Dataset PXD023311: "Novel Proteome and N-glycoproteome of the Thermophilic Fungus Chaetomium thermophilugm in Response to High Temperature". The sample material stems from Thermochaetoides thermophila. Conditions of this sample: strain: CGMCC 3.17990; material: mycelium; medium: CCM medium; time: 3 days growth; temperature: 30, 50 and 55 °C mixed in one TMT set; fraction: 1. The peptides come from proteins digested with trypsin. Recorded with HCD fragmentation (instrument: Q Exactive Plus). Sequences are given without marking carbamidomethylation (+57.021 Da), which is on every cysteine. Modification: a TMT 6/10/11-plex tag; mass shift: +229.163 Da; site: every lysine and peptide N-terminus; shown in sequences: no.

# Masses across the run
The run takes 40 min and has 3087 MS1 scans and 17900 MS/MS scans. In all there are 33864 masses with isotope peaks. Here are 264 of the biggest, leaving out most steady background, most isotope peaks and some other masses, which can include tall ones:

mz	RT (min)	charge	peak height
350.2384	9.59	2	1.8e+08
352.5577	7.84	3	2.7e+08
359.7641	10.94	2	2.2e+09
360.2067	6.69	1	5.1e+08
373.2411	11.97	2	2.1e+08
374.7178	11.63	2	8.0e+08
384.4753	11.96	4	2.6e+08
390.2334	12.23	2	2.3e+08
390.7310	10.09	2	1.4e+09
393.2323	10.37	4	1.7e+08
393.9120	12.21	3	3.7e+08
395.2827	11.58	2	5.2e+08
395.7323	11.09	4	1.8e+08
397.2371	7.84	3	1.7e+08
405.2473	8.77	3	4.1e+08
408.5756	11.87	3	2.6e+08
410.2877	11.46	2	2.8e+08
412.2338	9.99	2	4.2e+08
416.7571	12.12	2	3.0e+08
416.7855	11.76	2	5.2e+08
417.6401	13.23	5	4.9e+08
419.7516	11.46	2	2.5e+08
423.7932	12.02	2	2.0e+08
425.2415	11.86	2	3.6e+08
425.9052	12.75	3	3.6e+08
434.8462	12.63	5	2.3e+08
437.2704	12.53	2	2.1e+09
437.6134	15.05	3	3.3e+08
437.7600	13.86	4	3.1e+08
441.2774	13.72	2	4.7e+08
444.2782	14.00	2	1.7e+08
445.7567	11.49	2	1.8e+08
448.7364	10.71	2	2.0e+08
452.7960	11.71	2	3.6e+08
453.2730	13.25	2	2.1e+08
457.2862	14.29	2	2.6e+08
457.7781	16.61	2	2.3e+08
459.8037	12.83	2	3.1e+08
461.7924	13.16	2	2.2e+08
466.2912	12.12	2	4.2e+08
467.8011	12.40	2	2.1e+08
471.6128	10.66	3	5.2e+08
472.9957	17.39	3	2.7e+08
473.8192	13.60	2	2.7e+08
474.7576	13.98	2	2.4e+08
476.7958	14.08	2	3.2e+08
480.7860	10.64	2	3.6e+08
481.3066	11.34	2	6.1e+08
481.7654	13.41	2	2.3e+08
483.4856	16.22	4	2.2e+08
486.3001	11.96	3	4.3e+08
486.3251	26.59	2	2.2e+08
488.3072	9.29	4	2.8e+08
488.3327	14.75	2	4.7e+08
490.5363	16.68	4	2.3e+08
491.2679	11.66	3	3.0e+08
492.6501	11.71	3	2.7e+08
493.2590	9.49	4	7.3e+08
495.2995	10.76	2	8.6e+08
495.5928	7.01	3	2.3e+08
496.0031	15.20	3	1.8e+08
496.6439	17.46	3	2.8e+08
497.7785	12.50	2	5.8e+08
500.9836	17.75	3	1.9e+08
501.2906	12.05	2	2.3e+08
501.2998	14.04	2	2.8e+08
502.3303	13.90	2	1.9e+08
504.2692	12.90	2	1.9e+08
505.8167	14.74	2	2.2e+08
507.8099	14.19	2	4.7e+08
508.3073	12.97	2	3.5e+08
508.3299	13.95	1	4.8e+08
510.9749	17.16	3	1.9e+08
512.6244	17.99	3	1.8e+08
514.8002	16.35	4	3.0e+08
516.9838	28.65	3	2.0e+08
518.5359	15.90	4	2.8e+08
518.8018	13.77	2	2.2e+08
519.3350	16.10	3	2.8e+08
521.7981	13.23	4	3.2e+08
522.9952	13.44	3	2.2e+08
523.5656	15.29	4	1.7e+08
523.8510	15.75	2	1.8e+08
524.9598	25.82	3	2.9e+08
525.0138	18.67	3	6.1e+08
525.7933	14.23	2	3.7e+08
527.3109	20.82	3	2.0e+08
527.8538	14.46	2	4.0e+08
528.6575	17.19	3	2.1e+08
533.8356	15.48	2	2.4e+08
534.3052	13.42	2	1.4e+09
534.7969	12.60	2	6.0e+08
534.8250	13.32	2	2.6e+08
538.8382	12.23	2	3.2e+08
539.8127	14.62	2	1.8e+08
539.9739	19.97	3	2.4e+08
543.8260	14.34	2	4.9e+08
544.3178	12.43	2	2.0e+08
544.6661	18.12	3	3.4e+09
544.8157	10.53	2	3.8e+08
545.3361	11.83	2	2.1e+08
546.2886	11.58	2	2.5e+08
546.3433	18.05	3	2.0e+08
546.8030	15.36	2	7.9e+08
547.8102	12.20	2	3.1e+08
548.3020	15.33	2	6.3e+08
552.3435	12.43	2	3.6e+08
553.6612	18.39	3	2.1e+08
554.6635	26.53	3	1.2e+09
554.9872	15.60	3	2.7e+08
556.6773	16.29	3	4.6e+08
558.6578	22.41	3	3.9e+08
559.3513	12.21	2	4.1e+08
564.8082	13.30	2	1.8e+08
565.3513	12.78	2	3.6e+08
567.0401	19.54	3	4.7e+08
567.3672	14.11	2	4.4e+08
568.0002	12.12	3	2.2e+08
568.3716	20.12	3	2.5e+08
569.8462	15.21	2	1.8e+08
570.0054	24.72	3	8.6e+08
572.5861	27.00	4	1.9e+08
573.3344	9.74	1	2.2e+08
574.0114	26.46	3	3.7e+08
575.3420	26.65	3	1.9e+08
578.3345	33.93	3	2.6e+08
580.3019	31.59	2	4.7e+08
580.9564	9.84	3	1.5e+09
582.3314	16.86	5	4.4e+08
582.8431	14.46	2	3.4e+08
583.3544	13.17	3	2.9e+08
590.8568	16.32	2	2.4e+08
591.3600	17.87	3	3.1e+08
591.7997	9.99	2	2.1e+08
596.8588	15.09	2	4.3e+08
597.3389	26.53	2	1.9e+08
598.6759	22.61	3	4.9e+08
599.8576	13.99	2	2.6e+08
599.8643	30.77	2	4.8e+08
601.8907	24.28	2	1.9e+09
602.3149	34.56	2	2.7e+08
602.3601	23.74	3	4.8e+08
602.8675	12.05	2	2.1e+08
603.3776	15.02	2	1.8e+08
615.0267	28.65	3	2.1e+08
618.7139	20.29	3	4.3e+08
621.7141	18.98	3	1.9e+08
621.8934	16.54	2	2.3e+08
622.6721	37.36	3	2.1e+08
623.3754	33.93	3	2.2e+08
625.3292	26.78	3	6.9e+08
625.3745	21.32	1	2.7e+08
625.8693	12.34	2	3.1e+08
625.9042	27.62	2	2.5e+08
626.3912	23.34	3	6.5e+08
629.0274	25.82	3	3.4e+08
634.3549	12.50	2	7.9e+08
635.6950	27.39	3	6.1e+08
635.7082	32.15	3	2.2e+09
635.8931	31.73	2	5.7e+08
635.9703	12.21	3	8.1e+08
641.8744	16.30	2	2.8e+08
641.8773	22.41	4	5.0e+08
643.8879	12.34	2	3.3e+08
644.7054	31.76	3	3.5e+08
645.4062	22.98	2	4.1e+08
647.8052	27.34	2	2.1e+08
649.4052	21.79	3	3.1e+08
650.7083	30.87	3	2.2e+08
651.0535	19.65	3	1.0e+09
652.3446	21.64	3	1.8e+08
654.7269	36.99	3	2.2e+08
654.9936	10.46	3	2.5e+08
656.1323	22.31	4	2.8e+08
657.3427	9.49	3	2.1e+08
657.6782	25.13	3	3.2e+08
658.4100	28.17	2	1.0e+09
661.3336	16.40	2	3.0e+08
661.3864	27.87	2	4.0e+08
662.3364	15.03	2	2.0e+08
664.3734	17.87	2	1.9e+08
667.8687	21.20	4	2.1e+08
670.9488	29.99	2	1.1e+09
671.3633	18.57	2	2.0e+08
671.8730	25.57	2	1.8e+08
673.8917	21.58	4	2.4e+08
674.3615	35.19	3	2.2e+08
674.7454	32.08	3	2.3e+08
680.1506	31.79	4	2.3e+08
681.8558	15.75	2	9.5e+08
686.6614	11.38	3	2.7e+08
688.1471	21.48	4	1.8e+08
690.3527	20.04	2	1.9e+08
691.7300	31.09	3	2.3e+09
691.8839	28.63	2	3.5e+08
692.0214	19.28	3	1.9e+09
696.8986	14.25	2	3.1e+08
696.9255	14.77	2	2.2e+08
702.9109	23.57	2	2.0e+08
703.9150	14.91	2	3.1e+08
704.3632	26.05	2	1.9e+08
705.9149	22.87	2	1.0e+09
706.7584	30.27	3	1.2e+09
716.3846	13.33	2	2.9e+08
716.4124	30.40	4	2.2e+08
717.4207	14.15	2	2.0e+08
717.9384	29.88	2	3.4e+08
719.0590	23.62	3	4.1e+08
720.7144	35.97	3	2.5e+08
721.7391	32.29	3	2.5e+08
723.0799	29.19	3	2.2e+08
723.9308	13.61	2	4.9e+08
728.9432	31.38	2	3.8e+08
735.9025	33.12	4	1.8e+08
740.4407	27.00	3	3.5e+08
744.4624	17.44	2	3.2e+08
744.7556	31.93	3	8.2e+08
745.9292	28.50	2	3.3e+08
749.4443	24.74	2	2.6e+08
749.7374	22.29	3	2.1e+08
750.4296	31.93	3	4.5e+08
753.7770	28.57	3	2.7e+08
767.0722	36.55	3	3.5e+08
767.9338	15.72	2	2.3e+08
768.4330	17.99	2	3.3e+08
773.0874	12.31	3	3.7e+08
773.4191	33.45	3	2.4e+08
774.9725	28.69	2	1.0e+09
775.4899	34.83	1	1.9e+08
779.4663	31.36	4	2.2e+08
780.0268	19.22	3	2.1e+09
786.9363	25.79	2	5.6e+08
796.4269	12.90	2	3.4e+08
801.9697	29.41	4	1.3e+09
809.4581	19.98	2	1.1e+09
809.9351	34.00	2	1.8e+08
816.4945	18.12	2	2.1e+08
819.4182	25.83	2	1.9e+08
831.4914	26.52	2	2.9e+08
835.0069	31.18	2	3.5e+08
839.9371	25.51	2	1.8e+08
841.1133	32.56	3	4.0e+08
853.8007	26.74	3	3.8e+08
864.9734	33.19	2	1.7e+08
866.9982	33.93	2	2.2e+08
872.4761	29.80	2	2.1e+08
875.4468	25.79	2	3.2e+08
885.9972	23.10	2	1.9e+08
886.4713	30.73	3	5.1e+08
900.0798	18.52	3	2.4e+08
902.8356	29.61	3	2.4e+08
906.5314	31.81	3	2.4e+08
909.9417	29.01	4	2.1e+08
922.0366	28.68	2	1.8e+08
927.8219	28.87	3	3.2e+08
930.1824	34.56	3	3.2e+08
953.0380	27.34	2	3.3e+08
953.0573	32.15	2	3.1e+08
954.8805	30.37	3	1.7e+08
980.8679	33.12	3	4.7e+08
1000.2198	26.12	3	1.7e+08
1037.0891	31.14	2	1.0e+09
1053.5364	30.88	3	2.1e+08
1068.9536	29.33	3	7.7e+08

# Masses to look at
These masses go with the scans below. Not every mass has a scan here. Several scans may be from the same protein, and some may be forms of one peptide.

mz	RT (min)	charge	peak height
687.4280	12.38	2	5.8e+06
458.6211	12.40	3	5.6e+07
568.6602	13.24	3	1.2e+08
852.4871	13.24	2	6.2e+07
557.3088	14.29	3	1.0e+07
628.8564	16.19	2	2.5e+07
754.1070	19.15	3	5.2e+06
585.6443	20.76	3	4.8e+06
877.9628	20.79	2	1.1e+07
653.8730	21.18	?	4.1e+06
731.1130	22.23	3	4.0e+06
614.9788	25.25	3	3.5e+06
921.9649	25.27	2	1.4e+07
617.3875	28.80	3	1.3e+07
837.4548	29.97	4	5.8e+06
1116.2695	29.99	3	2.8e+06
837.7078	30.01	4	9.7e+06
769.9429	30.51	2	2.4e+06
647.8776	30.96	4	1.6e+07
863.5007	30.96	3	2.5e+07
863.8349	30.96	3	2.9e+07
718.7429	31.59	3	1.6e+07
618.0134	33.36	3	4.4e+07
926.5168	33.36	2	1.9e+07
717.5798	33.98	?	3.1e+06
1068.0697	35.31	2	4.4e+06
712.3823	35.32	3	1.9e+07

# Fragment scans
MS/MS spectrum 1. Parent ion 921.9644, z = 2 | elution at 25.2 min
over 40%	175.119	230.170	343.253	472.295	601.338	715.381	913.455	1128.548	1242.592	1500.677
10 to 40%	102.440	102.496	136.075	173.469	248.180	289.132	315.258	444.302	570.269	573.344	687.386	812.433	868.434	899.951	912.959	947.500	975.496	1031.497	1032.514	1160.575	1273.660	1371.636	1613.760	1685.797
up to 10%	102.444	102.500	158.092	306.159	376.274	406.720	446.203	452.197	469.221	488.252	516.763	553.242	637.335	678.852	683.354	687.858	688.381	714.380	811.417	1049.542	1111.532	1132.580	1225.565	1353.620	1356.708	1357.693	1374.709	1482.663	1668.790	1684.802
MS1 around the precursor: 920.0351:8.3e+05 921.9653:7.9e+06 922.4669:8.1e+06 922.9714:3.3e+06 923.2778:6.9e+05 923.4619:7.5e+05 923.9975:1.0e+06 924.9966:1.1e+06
ID: LEENPYGQLTYMR
Estimated confidence: secure
From: Elongation factor G, mitochondrial (MEF1, G0SBX5, Chaetomium thermophilum)
Interpreted peaks: 136.075: immonium Y, 158.092: y1-NH3, 175.119: y1, 230.170: tag ion, 289.132: y2-NH3, 306.159: y2, 315.258: a1, 343.253: b1, 444.302: a2, 446.203: PYGQ internal, 452.197: y3-NH3, 469.221: y3, 472.295: b2, 553.242: y4-NH3, 570.269: y4, 573.344: a3, 601.338: b3, 683.354: y5, 687.386: a4, 715.381: b4, 811.417: y6, 812.433: b5, 868.434: y7, 912.959: precursor-H2O^2, 913.455: precursor-NH3^2, 947.500: a6, 975.496: b6, 1031.497: y8, 1032.514: b7, 1128.548: y9, 1132.580: a8, 1160.575: b8, 1225.565: y10-NH3, 1242.592: y10, 1273.660: b9, 1353.620: y11-H2O, 1356.708: b10-H2O, 1371.636: y11, 1374.709: b10, 1482.663: y12-H2O, 1500.677: y12

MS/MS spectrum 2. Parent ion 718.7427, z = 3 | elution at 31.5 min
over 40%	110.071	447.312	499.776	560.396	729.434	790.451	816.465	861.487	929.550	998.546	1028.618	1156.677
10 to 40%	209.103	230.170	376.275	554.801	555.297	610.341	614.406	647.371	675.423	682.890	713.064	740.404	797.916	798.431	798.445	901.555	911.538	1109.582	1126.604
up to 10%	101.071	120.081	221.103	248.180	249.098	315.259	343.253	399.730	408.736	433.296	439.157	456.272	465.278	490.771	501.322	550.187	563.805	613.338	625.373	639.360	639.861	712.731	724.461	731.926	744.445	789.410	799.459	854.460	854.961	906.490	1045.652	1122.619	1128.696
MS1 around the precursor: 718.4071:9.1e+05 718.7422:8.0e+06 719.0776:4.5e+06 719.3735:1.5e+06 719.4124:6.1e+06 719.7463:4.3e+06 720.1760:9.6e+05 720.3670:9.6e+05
ID: IGTLDSLVQHADDLAK
Estimated confidence: secure
From: V-type proton ATPase subunit C (CTHT_0059350, G0SEQ7, Chaetomium thermophilum)
Interpreted peaks: 101.071: immonium Q, 110.071: immonium H, 209.103: HA internal, 230.170: tag ion, 315.259: a1, 343.253: b1, 376.275: y1, 439.157: HADD internal, 447.312: y2, 490.771: y7-H2O^2, 499.776: y7^2, 501.322: b3, 554.801: y8-H2O^2, 555.297: y8-NH3^2, 560.396: y3, 563.805: y8^2, 613.338: y9^2, 614.406: b4, 647.371: b10^2, 675.423: y4, 682.890: b11^2, 713.064: precursor-NH3^3, 729.434: b5, 740.404: b12^2, 789.410: b13-NH3^2, 790.451: y5, 797.916: b13^2, 816.465: b6, 854.460: b14^2, 854.961: b14^2 iso1, 861.487: y6, 901.555: a7, 906.490: y15^2, 911.538: b7-H2O, 929.550: b7, 998.546: y7, 1028.618: b8, 1109.582: y8-NH3, 1126.604: y8, 1156.677: b9

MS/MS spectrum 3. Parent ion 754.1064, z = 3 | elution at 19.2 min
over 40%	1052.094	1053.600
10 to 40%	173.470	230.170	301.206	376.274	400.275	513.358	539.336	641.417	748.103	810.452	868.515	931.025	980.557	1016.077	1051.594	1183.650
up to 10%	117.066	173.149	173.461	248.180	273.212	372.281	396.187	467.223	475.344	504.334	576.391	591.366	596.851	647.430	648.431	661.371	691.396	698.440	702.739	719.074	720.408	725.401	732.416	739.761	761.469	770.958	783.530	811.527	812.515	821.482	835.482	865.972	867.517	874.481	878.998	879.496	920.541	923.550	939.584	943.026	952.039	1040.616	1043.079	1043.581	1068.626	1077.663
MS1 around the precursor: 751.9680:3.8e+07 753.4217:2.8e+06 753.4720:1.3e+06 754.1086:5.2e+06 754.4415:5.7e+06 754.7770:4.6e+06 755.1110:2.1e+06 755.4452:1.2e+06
ID: AVLQGIQEDKESQK
Estimated confidence: secure
From: DNA primase large subunit (CTHT_0068380, G0SH20, Chaetomium thermophilum)
Interpreted peaks: 230.170: tag ion, 273.212: a1, 301.206: b1, 372.281: a2, 376.274: y1, 400.275: b2, 504.334: y2, 513.358: b3, 539.336: y5^2, 591.366: y3, 596.851: y6^2, 641.417: b4, 661.371: y7^2, 698.440: b5, 720.408: y4, 725.401: y8^2, 748.103: precursor-H2O^3, 770.958: b10^2, 783.530: a6, 810.452: y10^2, 811.527: b6, 835.482: b11^2, 865.972: y11-NH3^2, 874.481: y11^2, 878.998: b12^2, 879.496: b12^2 iso1, 931.025: y12^2, 939.584: b7, 943.026: b13^2, 980.557: y13^2, 1051.594: b8-NH3, 1068.626: b8, 1077.663: y5, 1183.650: b9

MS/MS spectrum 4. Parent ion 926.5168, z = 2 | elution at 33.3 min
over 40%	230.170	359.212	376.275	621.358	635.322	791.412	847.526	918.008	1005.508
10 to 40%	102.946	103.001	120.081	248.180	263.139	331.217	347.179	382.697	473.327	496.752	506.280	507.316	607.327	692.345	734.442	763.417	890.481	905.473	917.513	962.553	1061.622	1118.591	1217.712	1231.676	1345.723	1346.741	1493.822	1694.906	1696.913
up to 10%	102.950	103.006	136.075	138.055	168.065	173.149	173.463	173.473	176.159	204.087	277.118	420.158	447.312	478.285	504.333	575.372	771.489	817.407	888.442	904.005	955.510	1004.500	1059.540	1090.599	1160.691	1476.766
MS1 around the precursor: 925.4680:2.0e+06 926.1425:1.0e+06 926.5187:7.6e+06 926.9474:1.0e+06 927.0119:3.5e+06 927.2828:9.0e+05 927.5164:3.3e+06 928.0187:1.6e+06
ID: EFEGVVDIINMK
Estimated confidence: secure
From: Elongation factor G, mitochondrial (MEF1, G0SBX5, Chaetomium thermophilum)
Interpreted peaks: 120.081: immonium F, 230.170: tag ion, 277.118: FE internal, 331.217: a1, 359.212: b1, 376.275: y1, 478.285: a2, 506.280: b2, 507.316: y2, 607.327: a3, 621.358: y3, 635.322: b3, 692.345: b4, 734.442: y4, 763.417: a5, 791.412: b5, 847.526: y5, 890.481: b6, 917.513: precursor-H2O^2, 918.008: precursor-NH3^2, 962.553: y6, 1005.508: b7, 1061.622: y7, 1090.599: a8, 1118.591: b8, 1160.691: y8, 1217.712: y9, 1231.676: b9, 1345.723: b10, 1346.741: y10, 1476.766: b11, 1493.822: y11

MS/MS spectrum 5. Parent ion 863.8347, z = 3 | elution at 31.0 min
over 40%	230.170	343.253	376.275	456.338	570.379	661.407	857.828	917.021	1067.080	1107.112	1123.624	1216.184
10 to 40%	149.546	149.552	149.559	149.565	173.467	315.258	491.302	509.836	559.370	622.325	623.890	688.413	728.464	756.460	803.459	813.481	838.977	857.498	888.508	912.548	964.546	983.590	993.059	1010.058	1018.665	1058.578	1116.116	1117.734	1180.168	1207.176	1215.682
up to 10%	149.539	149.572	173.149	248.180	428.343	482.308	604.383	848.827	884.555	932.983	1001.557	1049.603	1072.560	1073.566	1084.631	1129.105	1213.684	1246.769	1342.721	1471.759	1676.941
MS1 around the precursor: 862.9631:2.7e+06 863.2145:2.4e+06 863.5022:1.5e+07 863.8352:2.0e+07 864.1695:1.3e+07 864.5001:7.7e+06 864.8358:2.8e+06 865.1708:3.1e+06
ID: IINWGVATEEEVKGIDK selected as M+1
Estimated confidence: secure
From: Pyruvate dehydrogenase E1 component subunit alpha, mitochondrial (CTHT_0069820, G0SHF3, Chaetomium thermophilum)
Interpreted peaks: 230.170: tag ion, 315.258: a1, 343.253: b1, 376.275: y1, 428.343: a2, 456.338: b2, 491.302: y2, 509.836: y5^2, 559.370: y6^2, 570.379: b3, 604.383: y3, 623.890: y7^2, 661.407: y4, 688.413: y8^2, 728.464: a4, 756.460: b4, 803.459: y10^2, 813.481: b5, 838.977: y11^2, 857.498: precursor-H2O^3, 857.828: precursor-NH3^3, 884.555: a6, 888.508: y12^2, 912.548: b6, 917.021: y13^2, 964.546: b13^2, 983.590: b7, 993.059: b14^2, 1010.058: y14^2, 1018.665: y5, 1049.603: b15^2, 1067.080: y15^2, 1084.631: b8, 1107.112: b16^2, 1117.734: y6, 1123.624: y16^2, 1213.684: b9, 1246.769: y7, 1342.721: b10, 1471.759: b11, 1676.941: y11

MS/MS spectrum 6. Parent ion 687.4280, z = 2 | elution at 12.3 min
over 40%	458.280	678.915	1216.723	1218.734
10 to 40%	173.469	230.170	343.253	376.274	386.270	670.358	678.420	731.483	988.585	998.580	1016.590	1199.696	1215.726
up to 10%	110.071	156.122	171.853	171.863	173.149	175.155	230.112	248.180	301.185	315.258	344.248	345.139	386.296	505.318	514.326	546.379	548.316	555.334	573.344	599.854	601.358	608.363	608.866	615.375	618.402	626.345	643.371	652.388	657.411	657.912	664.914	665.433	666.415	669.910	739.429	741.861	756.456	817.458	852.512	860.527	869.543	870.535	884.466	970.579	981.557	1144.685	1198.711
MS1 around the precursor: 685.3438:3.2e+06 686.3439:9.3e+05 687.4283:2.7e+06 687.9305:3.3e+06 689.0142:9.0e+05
ID: RQELIEK
Estimated confidence: secure
From: Elongation factor G, mitochondrial (MEF1, G0SBX5, Chaetomium thermophilum)
Interpreted peaks: 230.170: tag ion, 376.274: y1, 386.270: b1, 505.318: y2, 514.326: b2, 615.375: a3, 618.402: y3, 626.345: b3-NH3, 643.371: b3, 678.420: precursor-H2O^2, 678.915: precursor-NH3^2, 731.483: y4, 739.429: b4-NH3, 756.456: b4, 852.512: b5-NH3, 860.527: y5, 869.543: b5, 970.579: y6-H2O, 981.557: b6-NH3, 988.585: y6, 998.580: b6

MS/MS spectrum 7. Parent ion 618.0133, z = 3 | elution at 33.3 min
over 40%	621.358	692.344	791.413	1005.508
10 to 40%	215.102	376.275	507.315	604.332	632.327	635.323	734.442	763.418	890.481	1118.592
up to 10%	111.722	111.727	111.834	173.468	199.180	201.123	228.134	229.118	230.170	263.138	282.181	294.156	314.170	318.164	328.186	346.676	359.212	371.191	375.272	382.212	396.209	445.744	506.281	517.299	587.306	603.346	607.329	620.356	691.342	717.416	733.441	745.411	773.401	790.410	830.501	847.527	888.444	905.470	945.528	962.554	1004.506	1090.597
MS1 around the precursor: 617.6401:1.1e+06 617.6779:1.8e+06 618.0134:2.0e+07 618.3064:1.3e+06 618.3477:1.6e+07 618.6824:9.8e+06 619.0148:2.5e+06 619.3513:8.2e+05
Same neutral mass as scan 4, at another charge and at about the same time. The peaks in common include scan 4's b7, b8, y1, y2, y3, y4, y5 and y6.
ID: EFEGVVDIINMK
Estimated confidence: secure
From: Elongation factor G, mitochondrial (MEF1, G0SBX5, Chaetomium thermophilum)
Interpreted peaks: 201.123: DI-CO internal, 215.102: VD internal, 228.134: IN internal, 229.118: DI internal, 230.170: tag ion, 314.170: VVD internal, 328.186: VDI internal, 359.212: b1, 371.191: GVVD internal, 376.275: y1, 506.281: b2, 507.315: y2, 603.346: y3-H2O, 604.332: y3-NH3, 607.329: a3, 621.358: y3, 635.323: b3, 692.344: b4, 717.416: y4-NH3, 734.442: y4, 763.418: a5, 773.401: b5-H2O, 791.413: b5, 830.501: y5-NH3, 847.527: y5, 890.481: b6, 945.528: y6-NH3, 962.554: y6, 1005.508: b7, 1090.597: a8, 1118.592: b8

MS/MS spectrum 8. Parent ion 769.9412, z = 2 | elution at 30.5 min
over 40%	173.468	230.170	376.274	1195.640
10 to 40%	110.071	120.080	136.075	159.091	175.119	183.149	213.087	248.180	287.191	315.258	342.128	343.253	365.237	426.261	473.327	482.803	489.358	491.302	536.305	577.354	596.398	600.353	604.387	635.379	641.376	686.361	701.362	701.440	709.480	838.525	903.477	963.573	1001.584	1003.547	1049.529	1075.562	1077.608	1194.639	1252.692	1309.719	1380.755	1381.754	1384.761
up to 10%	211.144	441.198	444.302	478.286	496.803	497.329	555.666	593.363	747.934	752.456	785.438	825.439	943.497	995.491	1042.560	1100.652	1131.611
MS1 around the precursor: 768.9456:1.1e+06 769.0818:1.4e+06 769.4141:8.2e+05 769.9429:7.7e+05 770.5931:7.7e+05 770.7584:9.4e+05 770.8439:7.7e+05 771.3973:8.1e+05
ID: GPLVLEYVTYR
Estimated confidence: secure
From: Pyruvate dehydrogenase E1 component subunit alpha, mitochondrial (CTHT_0069820, G0SHF3, Chaetomium thermophilum)
Interpreted peaks: 136.075: immonium Y, 175.119: y1, 230.170: tag ion, 287.191: b1, 497.329: b3, 596.398: b4, 701.362: y5, 709.480: b5, 838.525: b6, 943.497: y7, 1001.584: b7, 1042.560: y8, 1100.652: b8, 1252.692: y10

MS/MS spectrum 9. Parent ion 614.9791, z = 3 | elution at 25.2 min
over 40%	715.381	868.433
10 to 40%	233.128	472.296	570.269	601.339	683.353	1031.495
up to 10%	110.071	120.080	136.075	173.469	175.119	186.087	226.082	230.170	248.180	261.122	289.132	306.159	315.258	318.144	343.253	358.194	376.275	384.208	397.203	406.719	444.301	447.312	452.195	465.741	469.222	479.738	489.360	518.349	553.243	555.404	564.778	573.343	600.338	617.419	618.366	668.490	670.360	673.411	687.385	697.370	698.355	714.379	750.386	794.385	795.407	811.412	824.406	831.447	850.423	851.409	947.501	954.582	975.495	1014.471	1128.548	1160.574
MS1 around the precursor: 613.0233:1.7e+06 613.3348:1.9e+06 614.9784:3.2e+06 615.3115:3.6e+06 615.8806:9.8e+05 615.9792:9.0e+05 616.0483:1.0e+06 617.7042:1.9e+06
Same neutral mass as scan 1, in a different charge state and at about the same time. The peaks in common include that scan's y2, y3, y4, y5, y6, y7, y8 and y9.
ID: LEENPYGQLTYMR
Estimated confidence: secure
From: Elongation factor G, mitochondrial (MEF1, G0SBX5, Chaetomium thermophilum)
Interpreted peaks: 136.075: immonium Y, 175.119: y1, 186.087: GQ internal, 230.170: tag ion, 233.128: PY-CO internal, 261.122: PY internal, 289.132: y2-NH3, 306.159: y2, 315.258: a1, 318.144: PYG internal, 343.253: b1, 397.203: y6-H2O^2, 444.301: a2, 452.195: y3-NH3, 469.222: y3, 472.296: b2, 553.243: y4-NH3, 564.778: y9^2, 570.269: y4, 573.343: a3, 601.339: b3, 683.353: y5, 687.385: a4, 697.370: b4-H2O, 698.355: b4-NH3, 715.381: b4, 794.385: y6-NH3, 795.407: b5-NH3, 811.412: y6, 850.423: y7-H2O, 851.409: y7-NH3, 868.433: y7, 947.501: a6, 975.495: b6, 1014.471: y8-NH3, 1031.495: y8, 1128.548: y9, 1160.574: b8

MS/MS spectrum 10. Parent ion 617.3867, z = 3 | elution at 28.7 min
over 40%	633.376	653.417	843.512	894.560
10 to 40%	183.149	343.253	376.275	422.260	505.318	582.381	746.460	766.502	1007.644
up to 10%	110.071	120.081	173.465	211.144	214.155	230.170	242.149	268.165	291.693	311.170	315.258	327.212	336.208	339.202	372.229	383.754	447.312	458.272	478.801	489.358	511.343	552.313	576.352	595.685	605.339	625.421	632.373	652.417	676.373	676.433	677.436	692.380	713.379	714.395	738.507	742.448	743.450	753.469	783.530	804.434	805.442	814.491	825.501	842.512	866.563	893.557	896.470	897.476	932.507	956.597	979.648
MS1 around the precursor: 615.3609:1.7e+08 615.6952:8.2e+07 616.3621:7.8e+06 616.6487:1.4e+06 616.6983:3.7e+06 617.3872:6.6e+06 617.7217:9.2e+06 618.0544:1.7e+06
ID: IPAAAIQIPIGAEK
Estimated confidence: secure
From: Elongation factor G, mitochondrial (MEF1, G0SBX5, Chaetomium thermophilum)
Interpreted peaks: 183.149: IP-CO internal, 211.144: IP internal, 214.155: IQ-CO internal, 230.170: tag ion, 242.149: IQ internal, 268.165: PIG internal, 311.170: PAAA internal, 315.258: a1, 339.202: QIP internal, 343.253: b1, 376.275: y1, 422.260: y6^2, 478.801: y7^2, 505.318: y2, 511.343: b3, 552.313: PAAAIQ internal, 576.352: y3, 582.381: b4, 625.421: a5, 633.376: y4, 653.417: b5, 738.507: a6, 746.460: y5, 766.502: b6, 825.501: y6-H2O, 843.512: y6, 866.563: a7, 894.560: b7, 956.597: y7, 979.648: a8, 1007.644: b8

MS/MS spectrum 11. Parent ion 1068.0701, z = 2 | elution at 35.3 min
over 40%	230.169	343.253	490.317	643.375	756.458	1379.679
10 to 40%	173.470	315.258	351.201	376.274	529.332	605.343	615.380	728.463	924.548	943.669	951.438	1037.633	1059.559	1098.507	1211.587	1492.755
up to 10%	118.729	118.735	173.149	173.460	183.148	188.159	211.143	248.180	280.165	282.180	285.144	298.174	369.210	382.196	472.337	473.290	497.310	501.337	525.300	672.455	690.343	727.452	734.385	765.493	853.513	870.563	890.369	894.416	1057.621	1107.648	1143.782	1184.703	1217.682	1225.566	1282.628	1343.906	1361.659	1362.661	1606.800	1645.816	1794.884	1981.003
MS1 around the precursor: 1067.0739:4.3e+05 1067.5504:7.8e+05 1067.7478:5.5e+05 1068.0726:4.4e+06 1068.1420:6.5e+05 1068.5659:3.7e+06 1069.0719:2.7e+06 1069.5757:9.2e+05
ID: LWNLPALFGCEN(deam)NK
Estimated confidence: secure
From: Pyruvate dehydrogenase E1 component subunit alpha, mitochondrial (CTHT_0069820, G0SHF3, Chaetomium thermophilum)
Interpreted peaks: 183.148: LP-CO internal, 211.143: LP internal, 230.169: tag ion, 282.180: LPA internal, 315.258: a1, 343.253: b1, 376.274: y1, 473.290: y2-NH3, 490.317: y2, 501.337: a2, 529.332: b2, 605.343: y3, 615.380: a3, 643.375: b3, 690.343: y10^2, 728.463: a4, 734.385: y4, 756.458: b4, 853.513: b5, 894.416: y5, 924.548: b6, 951.438: y6, 1037.633: b7, 1059.559: precursor-NH3^2, 1098.507: y7, 1184.703: b8, 1211.587: y8, 1282.628: y9, 1361.659: y10-H2O, 1362.661: y10-NH3, 1379.679: y10, 1492.755: y11, 1606.800: y12, 1645.816: b12

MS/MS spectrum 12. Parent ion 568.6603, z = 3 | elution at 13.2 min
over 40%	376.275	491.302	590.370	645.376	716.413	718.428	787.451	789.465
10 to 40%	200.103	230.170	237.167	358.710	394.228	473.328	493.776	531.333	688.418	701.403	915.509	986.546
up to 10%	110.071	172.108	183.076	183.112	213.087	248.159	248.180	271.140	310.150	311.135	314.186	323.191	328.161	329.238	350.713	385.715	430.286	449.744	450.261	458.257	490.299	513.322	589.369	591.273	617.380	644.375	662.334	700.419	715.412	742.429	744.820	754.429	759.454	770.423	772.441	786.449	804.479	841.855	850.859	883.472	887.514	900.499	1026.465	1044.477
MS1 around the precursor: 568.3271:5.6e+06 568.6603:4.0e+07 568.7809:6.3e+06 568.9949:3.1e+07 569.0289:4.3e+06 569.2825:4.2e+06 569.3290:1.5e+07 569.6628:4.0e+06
ID: VTTNAAQAQVDK
Estimated confidence: secure
From: Pyruvate dehydrogenase E1 component subunit alpha, mitochondrial (CTHT_0069820, G0SHF3, Chaetomium thermophilum)
Interpreted peaks: 172.108: AQ-CO internal, 200.103: AQ internal, 230.170: tag ion, 271.140: AAQ internal, 328.161: QAQ internal, 329.238: b1, 350.713: y4-H2O^2, 376.275: y1, 430.286: b2, 450.261: y6-H2O^2, 491.302: y2, 513.322: b3-H2O, 531.333: b3, 590.370: y3, 617.380: a4, 645.376: b4, 688.418: a5, 700.419: y4-H2O, 701.403: y4-NH3, 716.413: b5, 718.428: y4, 759.454: a6, 770.423: b6-NH3, 772.441: y5-NH3, 787.451: b6, 789.465: y5, 887.514: a7, 900.499: y6-NH3, 915.509: b7, 986.546: b8

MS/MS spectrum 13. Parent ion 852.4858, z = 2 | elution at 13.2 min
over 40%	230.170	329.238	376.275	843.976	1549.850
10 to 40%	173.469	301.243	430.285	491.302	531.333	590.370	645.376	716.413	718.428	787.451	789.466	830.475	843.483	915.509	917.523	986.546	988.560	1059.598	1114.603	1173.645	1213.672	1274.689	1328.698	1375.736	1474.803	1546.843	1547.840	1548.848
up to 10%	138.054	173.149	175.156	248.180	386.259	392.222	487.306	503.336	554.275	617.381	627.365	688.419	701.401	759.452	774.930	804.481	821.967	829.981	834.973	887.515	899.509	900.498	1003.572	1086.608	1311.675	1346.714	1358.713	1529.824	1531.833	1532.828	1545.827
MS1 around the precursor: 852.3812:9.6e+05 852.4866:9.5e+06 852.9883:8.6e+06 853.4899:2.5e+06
Same neutral mass as scan 12, at another charge and at about the same time. The peaks in common include scan 12's b6, b7, b8, y1, y2, y3, y4 and y5.
ID: VTTNAAQAQVDK
Estimated confidence: secure
From: Pyruvate dehydrogenase E1 component subunit alpha, mitochondrial (CTHT_0069820, G0SHF3, Chaetomium thermophilum)
Interpreted peaks: 230.170: tag ion, 301.243: a1, 329.238: b1, 376.275: y1, 430.285: b2, 491.302: y2, 503.336: a3, 531.333: b3, 590.370: y3, 617.381: a4, 627.365: b4-H2O, 645.376: b4, 688.419: a5, 701.401: y4-NH3, 716.413: b5, 718.428: y4, 759.452: a6, 787.451: b6, 789.466: y5, 843.483: precursor-H2O^2, 843.976: precursor-NH3^2, 887.515: a7, 899.509: y6-H2O, 900.498: y6-NH3, 915.509: b7, 917.523: y6, 986.546: b8, 988.560: y7, 1059.598: y8, 1086.608: a9, 1114.603: b9, 1173.645: y9, 1213.672: b10, 1274.689: y10, 1311.675: b11-NH3, 1328.698: b11, 1358.713: y11-NH3, 1375.736: y11

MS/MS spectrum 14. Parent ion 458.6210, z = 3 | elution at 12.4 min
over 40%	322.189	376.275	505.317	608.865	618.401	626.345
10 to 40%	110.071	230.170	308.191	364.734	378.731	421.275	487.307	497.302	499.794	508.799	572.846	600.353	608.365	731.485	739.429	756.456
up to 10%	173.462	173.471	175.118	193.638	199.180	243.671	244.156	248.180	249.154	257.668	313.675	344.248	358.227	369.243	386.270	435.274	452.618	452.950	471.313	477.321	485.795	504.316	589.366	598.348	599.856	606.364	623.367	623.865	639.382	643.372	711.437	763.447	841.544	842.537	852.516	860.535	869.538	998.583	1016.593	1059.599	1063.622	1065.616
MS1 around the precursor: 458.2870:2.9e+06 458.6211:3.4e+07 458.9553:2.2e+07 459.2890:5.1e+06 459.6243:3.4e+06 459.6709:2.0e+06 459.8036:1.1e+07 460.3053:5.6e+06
The same neutral mass as scan 6, at another charge and at about the same time. Shared peaks include that scan's b4, b5, b6, y1, y2, y3, y4 and y5.
ID: RQELIEK
Estimated confidence: secure
From: Elongation factor G, mitochondrial (MEF1, G0SBX5, Chaetomium thermophilum)
Interpreted peaks: 193.638: b1^2, 230.170: tag ion, 244.156: y2-H2O^2, 249.154: b2-NH3^2, 257.668: b2^2, 313.675: b3-NH3^2, 322.189: b3^2, 376.275: y1, 378.731: b4^2, 386.270: b1, 435.274: b5^2, 452.618: precursor-H2O^3, 452.950: precursor-NH3^3, 485.795: y6-H2O^2, 487.307: y2-H2O, 497.302: b2-NH3, 499.794: b6^2, 505.317: y2, 618.401: y3, 626.345: b3-NH3, 643.372: b3, 731.485: y4, 739.429: b4-NH3, 756.456: b4, 841.544: a5, 852.516: b5-NH3, 860.535: y5, 869.538: b5, 998.583: b6

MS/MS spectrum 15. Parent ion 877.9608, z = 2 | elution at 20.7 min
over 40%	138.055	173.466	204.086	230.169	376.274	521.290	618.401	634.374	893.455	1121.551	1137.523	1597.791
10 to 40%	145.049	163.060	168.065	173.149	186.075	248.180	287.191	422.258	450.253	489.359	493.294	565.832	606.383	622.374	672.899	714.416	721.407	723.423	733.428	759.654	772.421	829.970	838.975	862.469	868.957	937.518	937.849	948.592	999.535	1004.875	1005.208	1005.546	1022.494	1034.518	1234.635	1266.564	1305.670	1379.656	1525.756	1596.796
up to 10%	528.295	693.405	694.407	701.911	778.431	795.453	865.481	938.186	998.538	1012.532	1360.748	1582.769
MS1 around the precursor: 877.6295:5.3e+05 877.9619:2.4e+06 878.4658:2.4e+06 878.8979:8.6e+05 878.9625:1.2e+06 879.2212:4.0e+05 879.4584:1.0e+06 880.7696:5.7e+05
ID: GYALSGDEDELK
Estimated confidence: secure
From: Nucleoporin NUP57 (NUP57, G0S0R2, Chaetomium thermophilum)
Interpreted peaks: 230.169: tag ion, 287.191: b1, 376.274: y1, 422.258: a2, 450.253: b2, 489.359: y2, 493.294: a3, 521.290: b3, 606.383: a4, 618.401: y3, 634.374: b4, 721.407: b5, 733.428: y4, 778.431: b6, 862.469: y5, 868.957: precursor-H2O^2, 893.455: b7, 1022.494: b8, 1034.518: y7, 1121.551: y8, 1137.523: b9, 1234.635: y9, 1266.564: b10, 1305.670: y10, 1379.656: b11

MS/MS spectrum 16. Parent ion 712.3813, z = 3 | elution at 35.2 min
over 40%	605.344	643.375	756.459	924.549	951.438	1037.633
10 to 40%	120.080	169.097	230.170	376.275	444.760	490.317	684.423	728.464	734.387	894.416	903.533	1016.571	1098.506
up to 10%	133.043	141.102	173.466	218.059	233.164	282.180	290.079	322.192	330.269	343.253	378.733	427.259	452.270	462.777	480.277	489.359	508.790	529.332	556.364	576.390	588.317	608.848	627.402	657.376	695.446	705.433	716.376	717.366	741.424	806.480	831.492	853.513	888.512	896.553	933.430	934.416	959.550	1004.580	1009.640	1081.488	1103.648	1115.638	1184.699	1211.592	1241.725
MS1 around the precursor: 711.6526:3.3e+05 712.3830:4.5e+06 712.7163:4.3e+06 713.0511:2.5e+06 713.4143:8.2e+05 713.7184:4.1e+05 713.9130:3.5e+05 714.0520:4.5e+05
Same neutral mass as scan 11, in a different charge state and at about the same time. Recurring here: that scan's y1, y2, y3, y4, y5, y6, y7 and y8.
ID: LWNLPALFGCEN(deam)NK
Estimated confidence: secure
From: Pyruvate dehydrogenase E1 component subunit alpha, mitochondrial (CTHT_0069820, G0SHF3, Chaetomium thermophilum)
Interpreted peaks: 120.080: immonium F, 133.043: immonium C(cam), 141.102: PA-CO internal, 169.097: PA internal, 218.059: GC internal, 230.170: tag ion, 282.180: LPA internal, 290.079: CE internal, 343.253: b1, 376.275: y1, 490.317: y2, 529.332: b2, 588.317: y3-NH3, 605.344: y3, 643.375: b3, 716.376: y4-H2O, 717.366: y4-NH3, 728.464: a4, 734.387: y4, 756.459: b4, 853.513: b5, 894.416: y5, 896.553: a6, 924.549: b6, 933.430: y6-H2O, 934.416: y6-NH3, 951.438: y6, 1009.640: a7, 1037.633: b7, 1081.488: y7-NH3, 1098.506: y7, 1184.699: b8, 1211.592: y8, 1241.725: b9

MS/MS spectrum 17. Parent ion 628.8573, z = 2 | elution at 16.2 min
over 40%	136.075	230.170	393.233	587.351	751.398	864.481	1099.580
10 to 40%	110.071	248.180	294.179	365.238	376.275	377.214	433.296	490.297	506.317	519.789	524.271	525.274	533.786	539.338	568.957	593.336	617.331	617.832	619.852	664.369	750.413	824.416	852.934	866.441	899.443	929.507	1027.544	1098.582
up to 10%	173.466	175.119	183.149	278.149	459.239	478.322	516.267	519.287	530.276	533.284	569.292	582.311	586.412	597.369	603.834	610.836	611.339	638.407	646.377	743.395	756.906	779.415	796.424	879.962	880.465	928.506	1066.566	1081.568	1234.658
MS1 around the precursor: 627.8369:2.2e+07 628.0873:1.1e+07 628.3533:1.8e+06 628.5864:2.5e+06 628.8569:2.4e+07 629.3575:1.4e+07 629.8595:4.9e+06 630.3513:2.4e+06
ID: YLSACGK
Estimated confidence: secure
From: Elongation factor G, mitochondrial (MEF1, G0SBX5, Chaetomium thermophilum)
Interpreted peaks: 136.075: immonium Y, 230.170: tag ion, 365.238: a1, 376.275: y1, 393.233: b1, 433.296: y2, 478.322: a2, 506.317: b2, 619.852: precursor-H2O^2, 646.377: b4-H2O, 664.369: y4, 751.398: y5, 796.424: a5, 824.416: b5, 864.481: y6

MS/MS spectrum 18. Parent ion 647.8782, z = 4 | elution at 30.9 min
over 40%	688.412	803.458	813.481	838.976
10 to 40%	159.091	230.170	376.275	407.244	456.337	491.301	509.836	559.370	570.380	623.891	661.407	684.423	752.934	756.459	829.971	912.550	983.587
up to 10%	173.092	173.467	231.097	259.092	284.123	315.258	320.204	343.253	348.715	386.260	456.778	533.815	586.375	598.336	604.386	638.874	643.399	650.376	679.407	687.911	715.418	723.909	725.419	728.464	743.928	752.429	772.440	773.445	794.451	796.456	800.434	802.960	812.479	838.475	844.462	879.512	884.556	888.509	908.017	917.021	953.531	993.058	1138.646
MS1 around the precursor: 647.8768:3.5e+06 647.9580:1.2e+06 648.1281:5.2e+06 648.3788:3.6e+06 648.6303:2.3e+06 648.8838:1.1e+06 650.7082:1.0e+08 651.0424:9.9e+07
ID: IINWGVATEEEVKGIDK
Estimated confidence: secure
From: Pyruvate dehydrogenase E1 component subunit alpha, mitochondrial (CTHT_0069820, G0SHF3, Chaetomium thermophilum)
Interpreted peaks: 159.091: immonium W, 173.092: AT internal, 230.170: tag ion, 231.097: TE internal, 259.092: EE internal, 315.258: a1, 343.253: b1, 376.275: y1, 456.337: b2, 491.301: y2, 509.836: y5^2, 559.370: y6^2, 570.380: b3, 586.375: y3-H2O, 604.386: y3, 623.891: y7^2, 643.399: y4-H2O, 661.407: y4, 679.407: y8-H2O^2, 688.412: y8^2, 715.418: EEVK internal, 728.464: a4, 743.928: y9-H2O^2, 752.934: y9^2, 756.459: b4, 794.451: y10-H2O^2, 796.456: b5-NH3, 803.458: y10^2, 813.481: b5, 829.971: y11-H2O^2, 838.976: y11^2, 879.512: y12-H2O^2, 884.556: a6, 888.509: y12^2, 908.017: y13-H2O^2, 912.550: b6, 917.021: y13^2, 983.587: b7, 993.058: b14^2

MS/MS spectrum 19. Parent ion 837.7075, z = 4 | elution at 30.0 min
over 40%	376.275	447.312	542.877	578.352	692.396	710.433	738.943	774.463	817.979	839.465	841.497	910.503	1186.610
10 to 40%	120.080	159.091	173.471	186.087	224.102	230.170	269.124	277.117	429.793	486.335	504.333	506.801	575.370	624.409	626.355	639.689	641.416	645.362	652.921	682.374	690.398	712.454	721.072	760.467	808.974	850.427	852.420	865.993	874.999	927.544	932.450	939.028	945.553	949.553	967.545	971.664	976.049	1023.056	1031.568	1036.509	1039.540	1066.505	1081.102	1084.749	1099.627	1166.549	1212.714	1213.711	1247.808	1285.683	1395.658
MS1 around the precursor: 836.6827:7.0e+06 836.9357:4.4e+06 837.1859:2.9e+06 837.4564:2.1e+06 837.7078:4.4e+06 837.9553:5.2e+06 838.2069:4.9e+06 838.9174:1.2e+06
ID: KATVILYGDGASNQGQVFEAFNMAK selected as M+1
Estimated confidence: secure
From: Pyruvate dehydrogenase E1 component subunit alpha, mitochondrial (CTHT_0069820, G0SHF3, Chaetomium thermophilum)
Interpreted peaks: 120.080: immonium F, 186.087: QG internal, 230.170: tag ion, 277.117: FE internal, 376.275: y1, 429.793: b4^2, 447.312: y2, 486.335: b5^2, 542.877: b6^2, 578.352: y3, 624.409: b7^2, 652.921: b8^2, 692.396: y4, 710.433: b9^2, 738.943: b10^2, 774.463: b11^2, 808.974: b12-H2O^2, 817.979: b12^2, 839.465: y5, 865.993: b13-H2O^2, 874.999: b13^2, 910.503: y6, 939.028: b14^2, 967.545: b15^2, 971.664: b5, 1023.056: b16-NH3^2, 1031.568: b16^2, 1039.540: y7, 1081.102: b17^2, 1084.749: b6, 1186.610: y8, 1247.808: b7, 1285.683: y9

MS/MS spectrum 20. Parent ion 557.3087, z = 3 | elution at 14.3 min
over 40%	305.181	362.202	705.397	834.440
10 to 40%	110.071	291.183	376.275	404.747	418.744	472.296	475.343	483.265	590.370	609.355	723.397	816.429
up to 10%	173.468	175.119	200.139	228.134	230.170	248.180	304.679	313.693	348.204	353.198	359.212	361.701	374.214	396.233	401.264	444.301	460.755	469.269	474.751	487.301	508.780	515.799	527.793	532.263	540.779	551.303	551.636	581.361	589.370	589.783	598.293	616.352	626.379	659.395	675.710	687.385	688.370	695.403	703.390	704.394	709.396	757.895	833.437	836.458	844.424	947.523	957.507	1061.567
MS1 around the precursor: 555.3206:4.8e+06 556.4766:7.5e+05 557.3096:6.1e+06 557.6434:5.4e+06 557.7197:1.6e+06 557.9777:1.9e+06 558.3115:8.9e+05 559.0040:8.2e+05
ID: ELHNIEN(deam)DVK
Estimated confidence: secure
From: V-type proton ATPase subunit C (CTHT_0059350, G0SEQ7, Chaetomium thermophilum)
Interpreted peaks: 110.071: immonium H, 200.139: NI-CO internal, 228.134: NI internal, 230.170: tag ion, 305.181: b3^2, 353.198: y4^2, 359.212: b1, 362.202: b4^2, 376.275: y1, 418.744: b5^2, 444.301: a2, 472.296: b2, 474.751: b6-NH3^2, 475.343: y2, 483.265: b6^2, 532.263: b7-NH3^2, 540.779: b7^2, 551.303: precursor-H2O^3, 551.636: precursor-NH3^3, 581.361: a3, 589.783: b8-NH3^2, 590.370: y3, 598.293: b8^2, 609.355: b3, 687.385: y4-H2O, 688.370: y4-NH3, 695.403: a4, 705.397: y4, 723.397: b4, 816.429: y5-H2O, 834.440: y5, 947.523: y6, 1061.567: y7

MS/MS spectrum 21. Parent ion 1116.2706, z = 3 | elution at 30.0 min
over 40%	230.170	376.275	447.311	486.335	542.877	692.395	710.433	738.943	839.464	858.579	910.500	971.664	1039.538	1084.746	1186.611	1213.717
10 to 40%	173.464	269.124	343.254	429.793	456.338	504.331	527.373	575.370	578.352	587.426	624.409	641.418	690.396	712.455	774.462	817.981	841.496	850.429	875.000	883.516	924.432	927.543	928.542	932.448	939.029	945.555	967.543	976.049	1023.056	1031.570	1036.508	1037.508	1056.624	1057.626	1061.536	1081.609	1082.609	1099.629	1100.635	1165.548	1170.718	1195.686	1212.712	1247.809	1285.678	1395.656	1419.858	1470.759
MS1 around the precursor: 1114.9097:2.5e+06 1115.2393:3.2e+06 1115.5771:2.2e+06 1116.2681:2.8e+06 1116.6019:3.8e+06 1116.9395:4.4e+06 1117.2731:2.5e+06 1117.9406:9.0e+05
ID: KATVILYGDGASNQGQVFEAFNMAK
Estimated confidence: secure
From: Pyruvate dehydrogenase E1 component subunit alpha, mitochondrial (CTHT_0069820, G0SHF3, Chaetomium thermophilum)
Interpreted peaks: 230.170: tag ion, 376.275: y1, 429.793: b4^2, 447.311: y2, 486.335: b5^2, 542.877: b6^2, 578.352: y3, 587.426: b1, 624.409: b7^2, 692.395: y4, 710.433: b9^2, 738.943: b10^2, 774.462: b11^2, 817.981: b12^2, 839.464: y5, 858.579: b4, 875.000: b13^2, 910.500: y6, 939.029: b14^2, 967.543: b15^2, 971.664: b5, 1023.056: b16-NH3^2, 1031.570: b16^2, 1039.538: y7, 1084.746: b6, 1186.611: y8, 1247.809: b7, 1285.678: y9, 1419.858: b9, 1470.759: y11

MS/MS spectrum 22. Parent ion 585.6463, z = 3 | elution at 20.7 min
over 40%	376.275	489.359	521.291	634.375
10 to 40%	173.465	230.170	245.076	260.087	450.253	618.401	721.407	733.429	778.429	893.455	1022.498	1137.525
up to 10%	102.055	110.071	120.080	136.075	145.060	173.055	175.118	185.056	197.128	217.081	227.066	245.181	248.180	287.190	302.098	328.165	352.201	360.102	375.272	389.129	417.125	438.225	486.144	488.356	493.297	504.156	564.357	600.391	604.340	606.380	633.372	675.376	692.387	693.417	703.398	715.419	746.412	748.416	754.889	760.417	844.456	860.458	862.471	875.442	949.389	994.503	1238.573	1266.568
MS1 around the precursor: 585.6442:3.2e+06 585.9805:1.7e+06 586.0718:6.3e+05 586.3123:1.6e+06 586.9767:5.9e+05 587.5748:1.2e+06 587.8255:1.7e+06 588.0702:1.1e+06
Same neutral mass as scan 15, at another charge and at about the same time. Recurring here: scan 15's b8, b9, b10, y1, y2, y3, y4 and y5.
ID: GYALSGDEDELK
Estimated confidence: secure
From: Nucleoporin NUP57 (NUP57, G0S0R2, Chaetomium thermophilum)
Interpreted peaks: 102.055: immonium E, 136.075: immonium Y, 145.060: SG internal, 173.055: GD internal, 217.081: DE-CO internal, 227.066: DE-H2O internal, 230.170: tag ion, 245.076: DE internal, 245.181: y2^2, 260.087: SGD internal, 287.190: b1, 302.098: GDE internal, 360.102: DED internal, 376.275: y1, 389.129: SGDE internal, 417.125: GDED internal, 450.253: b2, 489.359: y2, 493.297: a3, 521.291: b3, 600.391: y3-H2O, 606.380: a4, 618.401: y3, 634.375: b4, 693.417: a5, 703.398: b5-H2O, 715.419: y4-H2O, 721.407: b5, 733.429: y4, 760.417: b6-H2O, 778.429: b6, 844.456: y5-H2O, 862.471: y5, 875.442: b7-H2O, 893.455: b7, 994.503: a8, 1022.498: b8, 1137.525: b9, 1238.573: a10, 1266.568: b10

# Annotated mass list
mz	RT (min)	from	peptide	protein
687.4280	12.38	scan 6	RQELIEK	MEF1
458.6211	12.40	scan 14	RQELIEK	MEF1
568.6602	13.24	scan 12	VTTNAAQAQVDK	CTHT_0069820
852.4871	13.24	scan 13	VTTNAAQAQVDK	CTHT_0069820
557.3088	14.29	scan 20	ELHNIEN(deam)DVK	V-type proton ATPase subunit C (G0SEQ7)
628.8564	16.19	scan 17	YLSACGK	MEF1
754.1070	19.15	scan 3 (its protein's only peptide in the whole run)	AVLQGIQEDKESQK	DNA primase large subunit (G0SH20) (rests on one peptide)
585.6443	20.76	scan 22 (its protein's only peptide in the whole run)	GYALSGDEDELK	NUP57 (rests on one peptide)
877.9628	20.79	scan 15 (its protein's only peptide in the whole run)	GYALSGDEDELK	NUP57 (rests on one peptide)
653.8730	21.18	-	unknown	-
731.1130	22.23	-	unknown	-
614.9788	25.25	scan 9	LEENPYGQLTYMR	MEF1
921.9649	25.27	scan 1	LEENPYGQLTYMR	MEF1
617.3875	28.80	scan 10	IPAAAIQIPIGAEK	MEF1
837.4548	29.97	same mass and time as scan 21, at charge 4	KATVILYGDGASNQGQVFEAFNMAK	CTHT_0069820
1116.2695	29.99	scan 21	KATVILYGDGASNQGQVFEAFNMAK	CTHT_0069820
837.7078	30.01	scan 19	KATVILYGDGASNQGQVFEAFNMAK selected as M+1	CTHT_0069820
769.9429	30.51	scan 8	GPLVLEYVTYR	CTHT_0069820
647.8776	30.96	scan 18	IINWGVATEEEVKGIDK	CTHT_0069820
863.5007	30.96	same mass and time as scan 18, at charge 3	IINWGVATEEEVKGIDK	CTHT_0069820
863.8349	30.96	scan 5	IINWGVATEEEVKGIDK selected as M+1	CTHT_0069820
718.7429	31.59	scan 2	IGTLDSLVQHADDLAK	V-type proton ATPase subunit C (G0SEQ7)
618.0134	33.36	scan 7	EFEGVVDIINMK	MEF1
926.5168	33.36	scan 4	EFEGVVDIINMK	MEF1
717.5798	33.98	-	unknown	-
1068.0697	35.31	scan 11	LWNLPALFGCEN(deam)NK	CTHT_0069820
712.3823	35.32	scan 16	LWNLPALFGCEN(deam)NK	CTHT_0069820

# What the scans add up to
- Scans 1, 4, 6, 7, 9, 10, 14 and 17: 5 peptides of Elongation factor G, mitochondrial (MEF1, G0SBX5, Chaetomium thermophilum). These scans cover residues 751-776, 806-812, 910-922 and 1130-1136 of its 1292 residues.
- Scans 2 and 20: 2 peptides of V-type proton ATPase subunit C (CTHT_0059350, G0SEQ7, Chaetomium thermophilum). These scans cover residues 45-60 and 128-137 of its 384 residues.
- Scans 5, 8, 11, 12, 13, 16, 18, 19 and 21: 5 peptides of Pyruvate dehydrogenase E1 component subunit alpha, mitochondrial (CTHT_0069820, G0SHF3, Chaetomium thermophilum). These scans cover residues 30-41, 207-245, 297-307 and 343-359 of its 411 residues.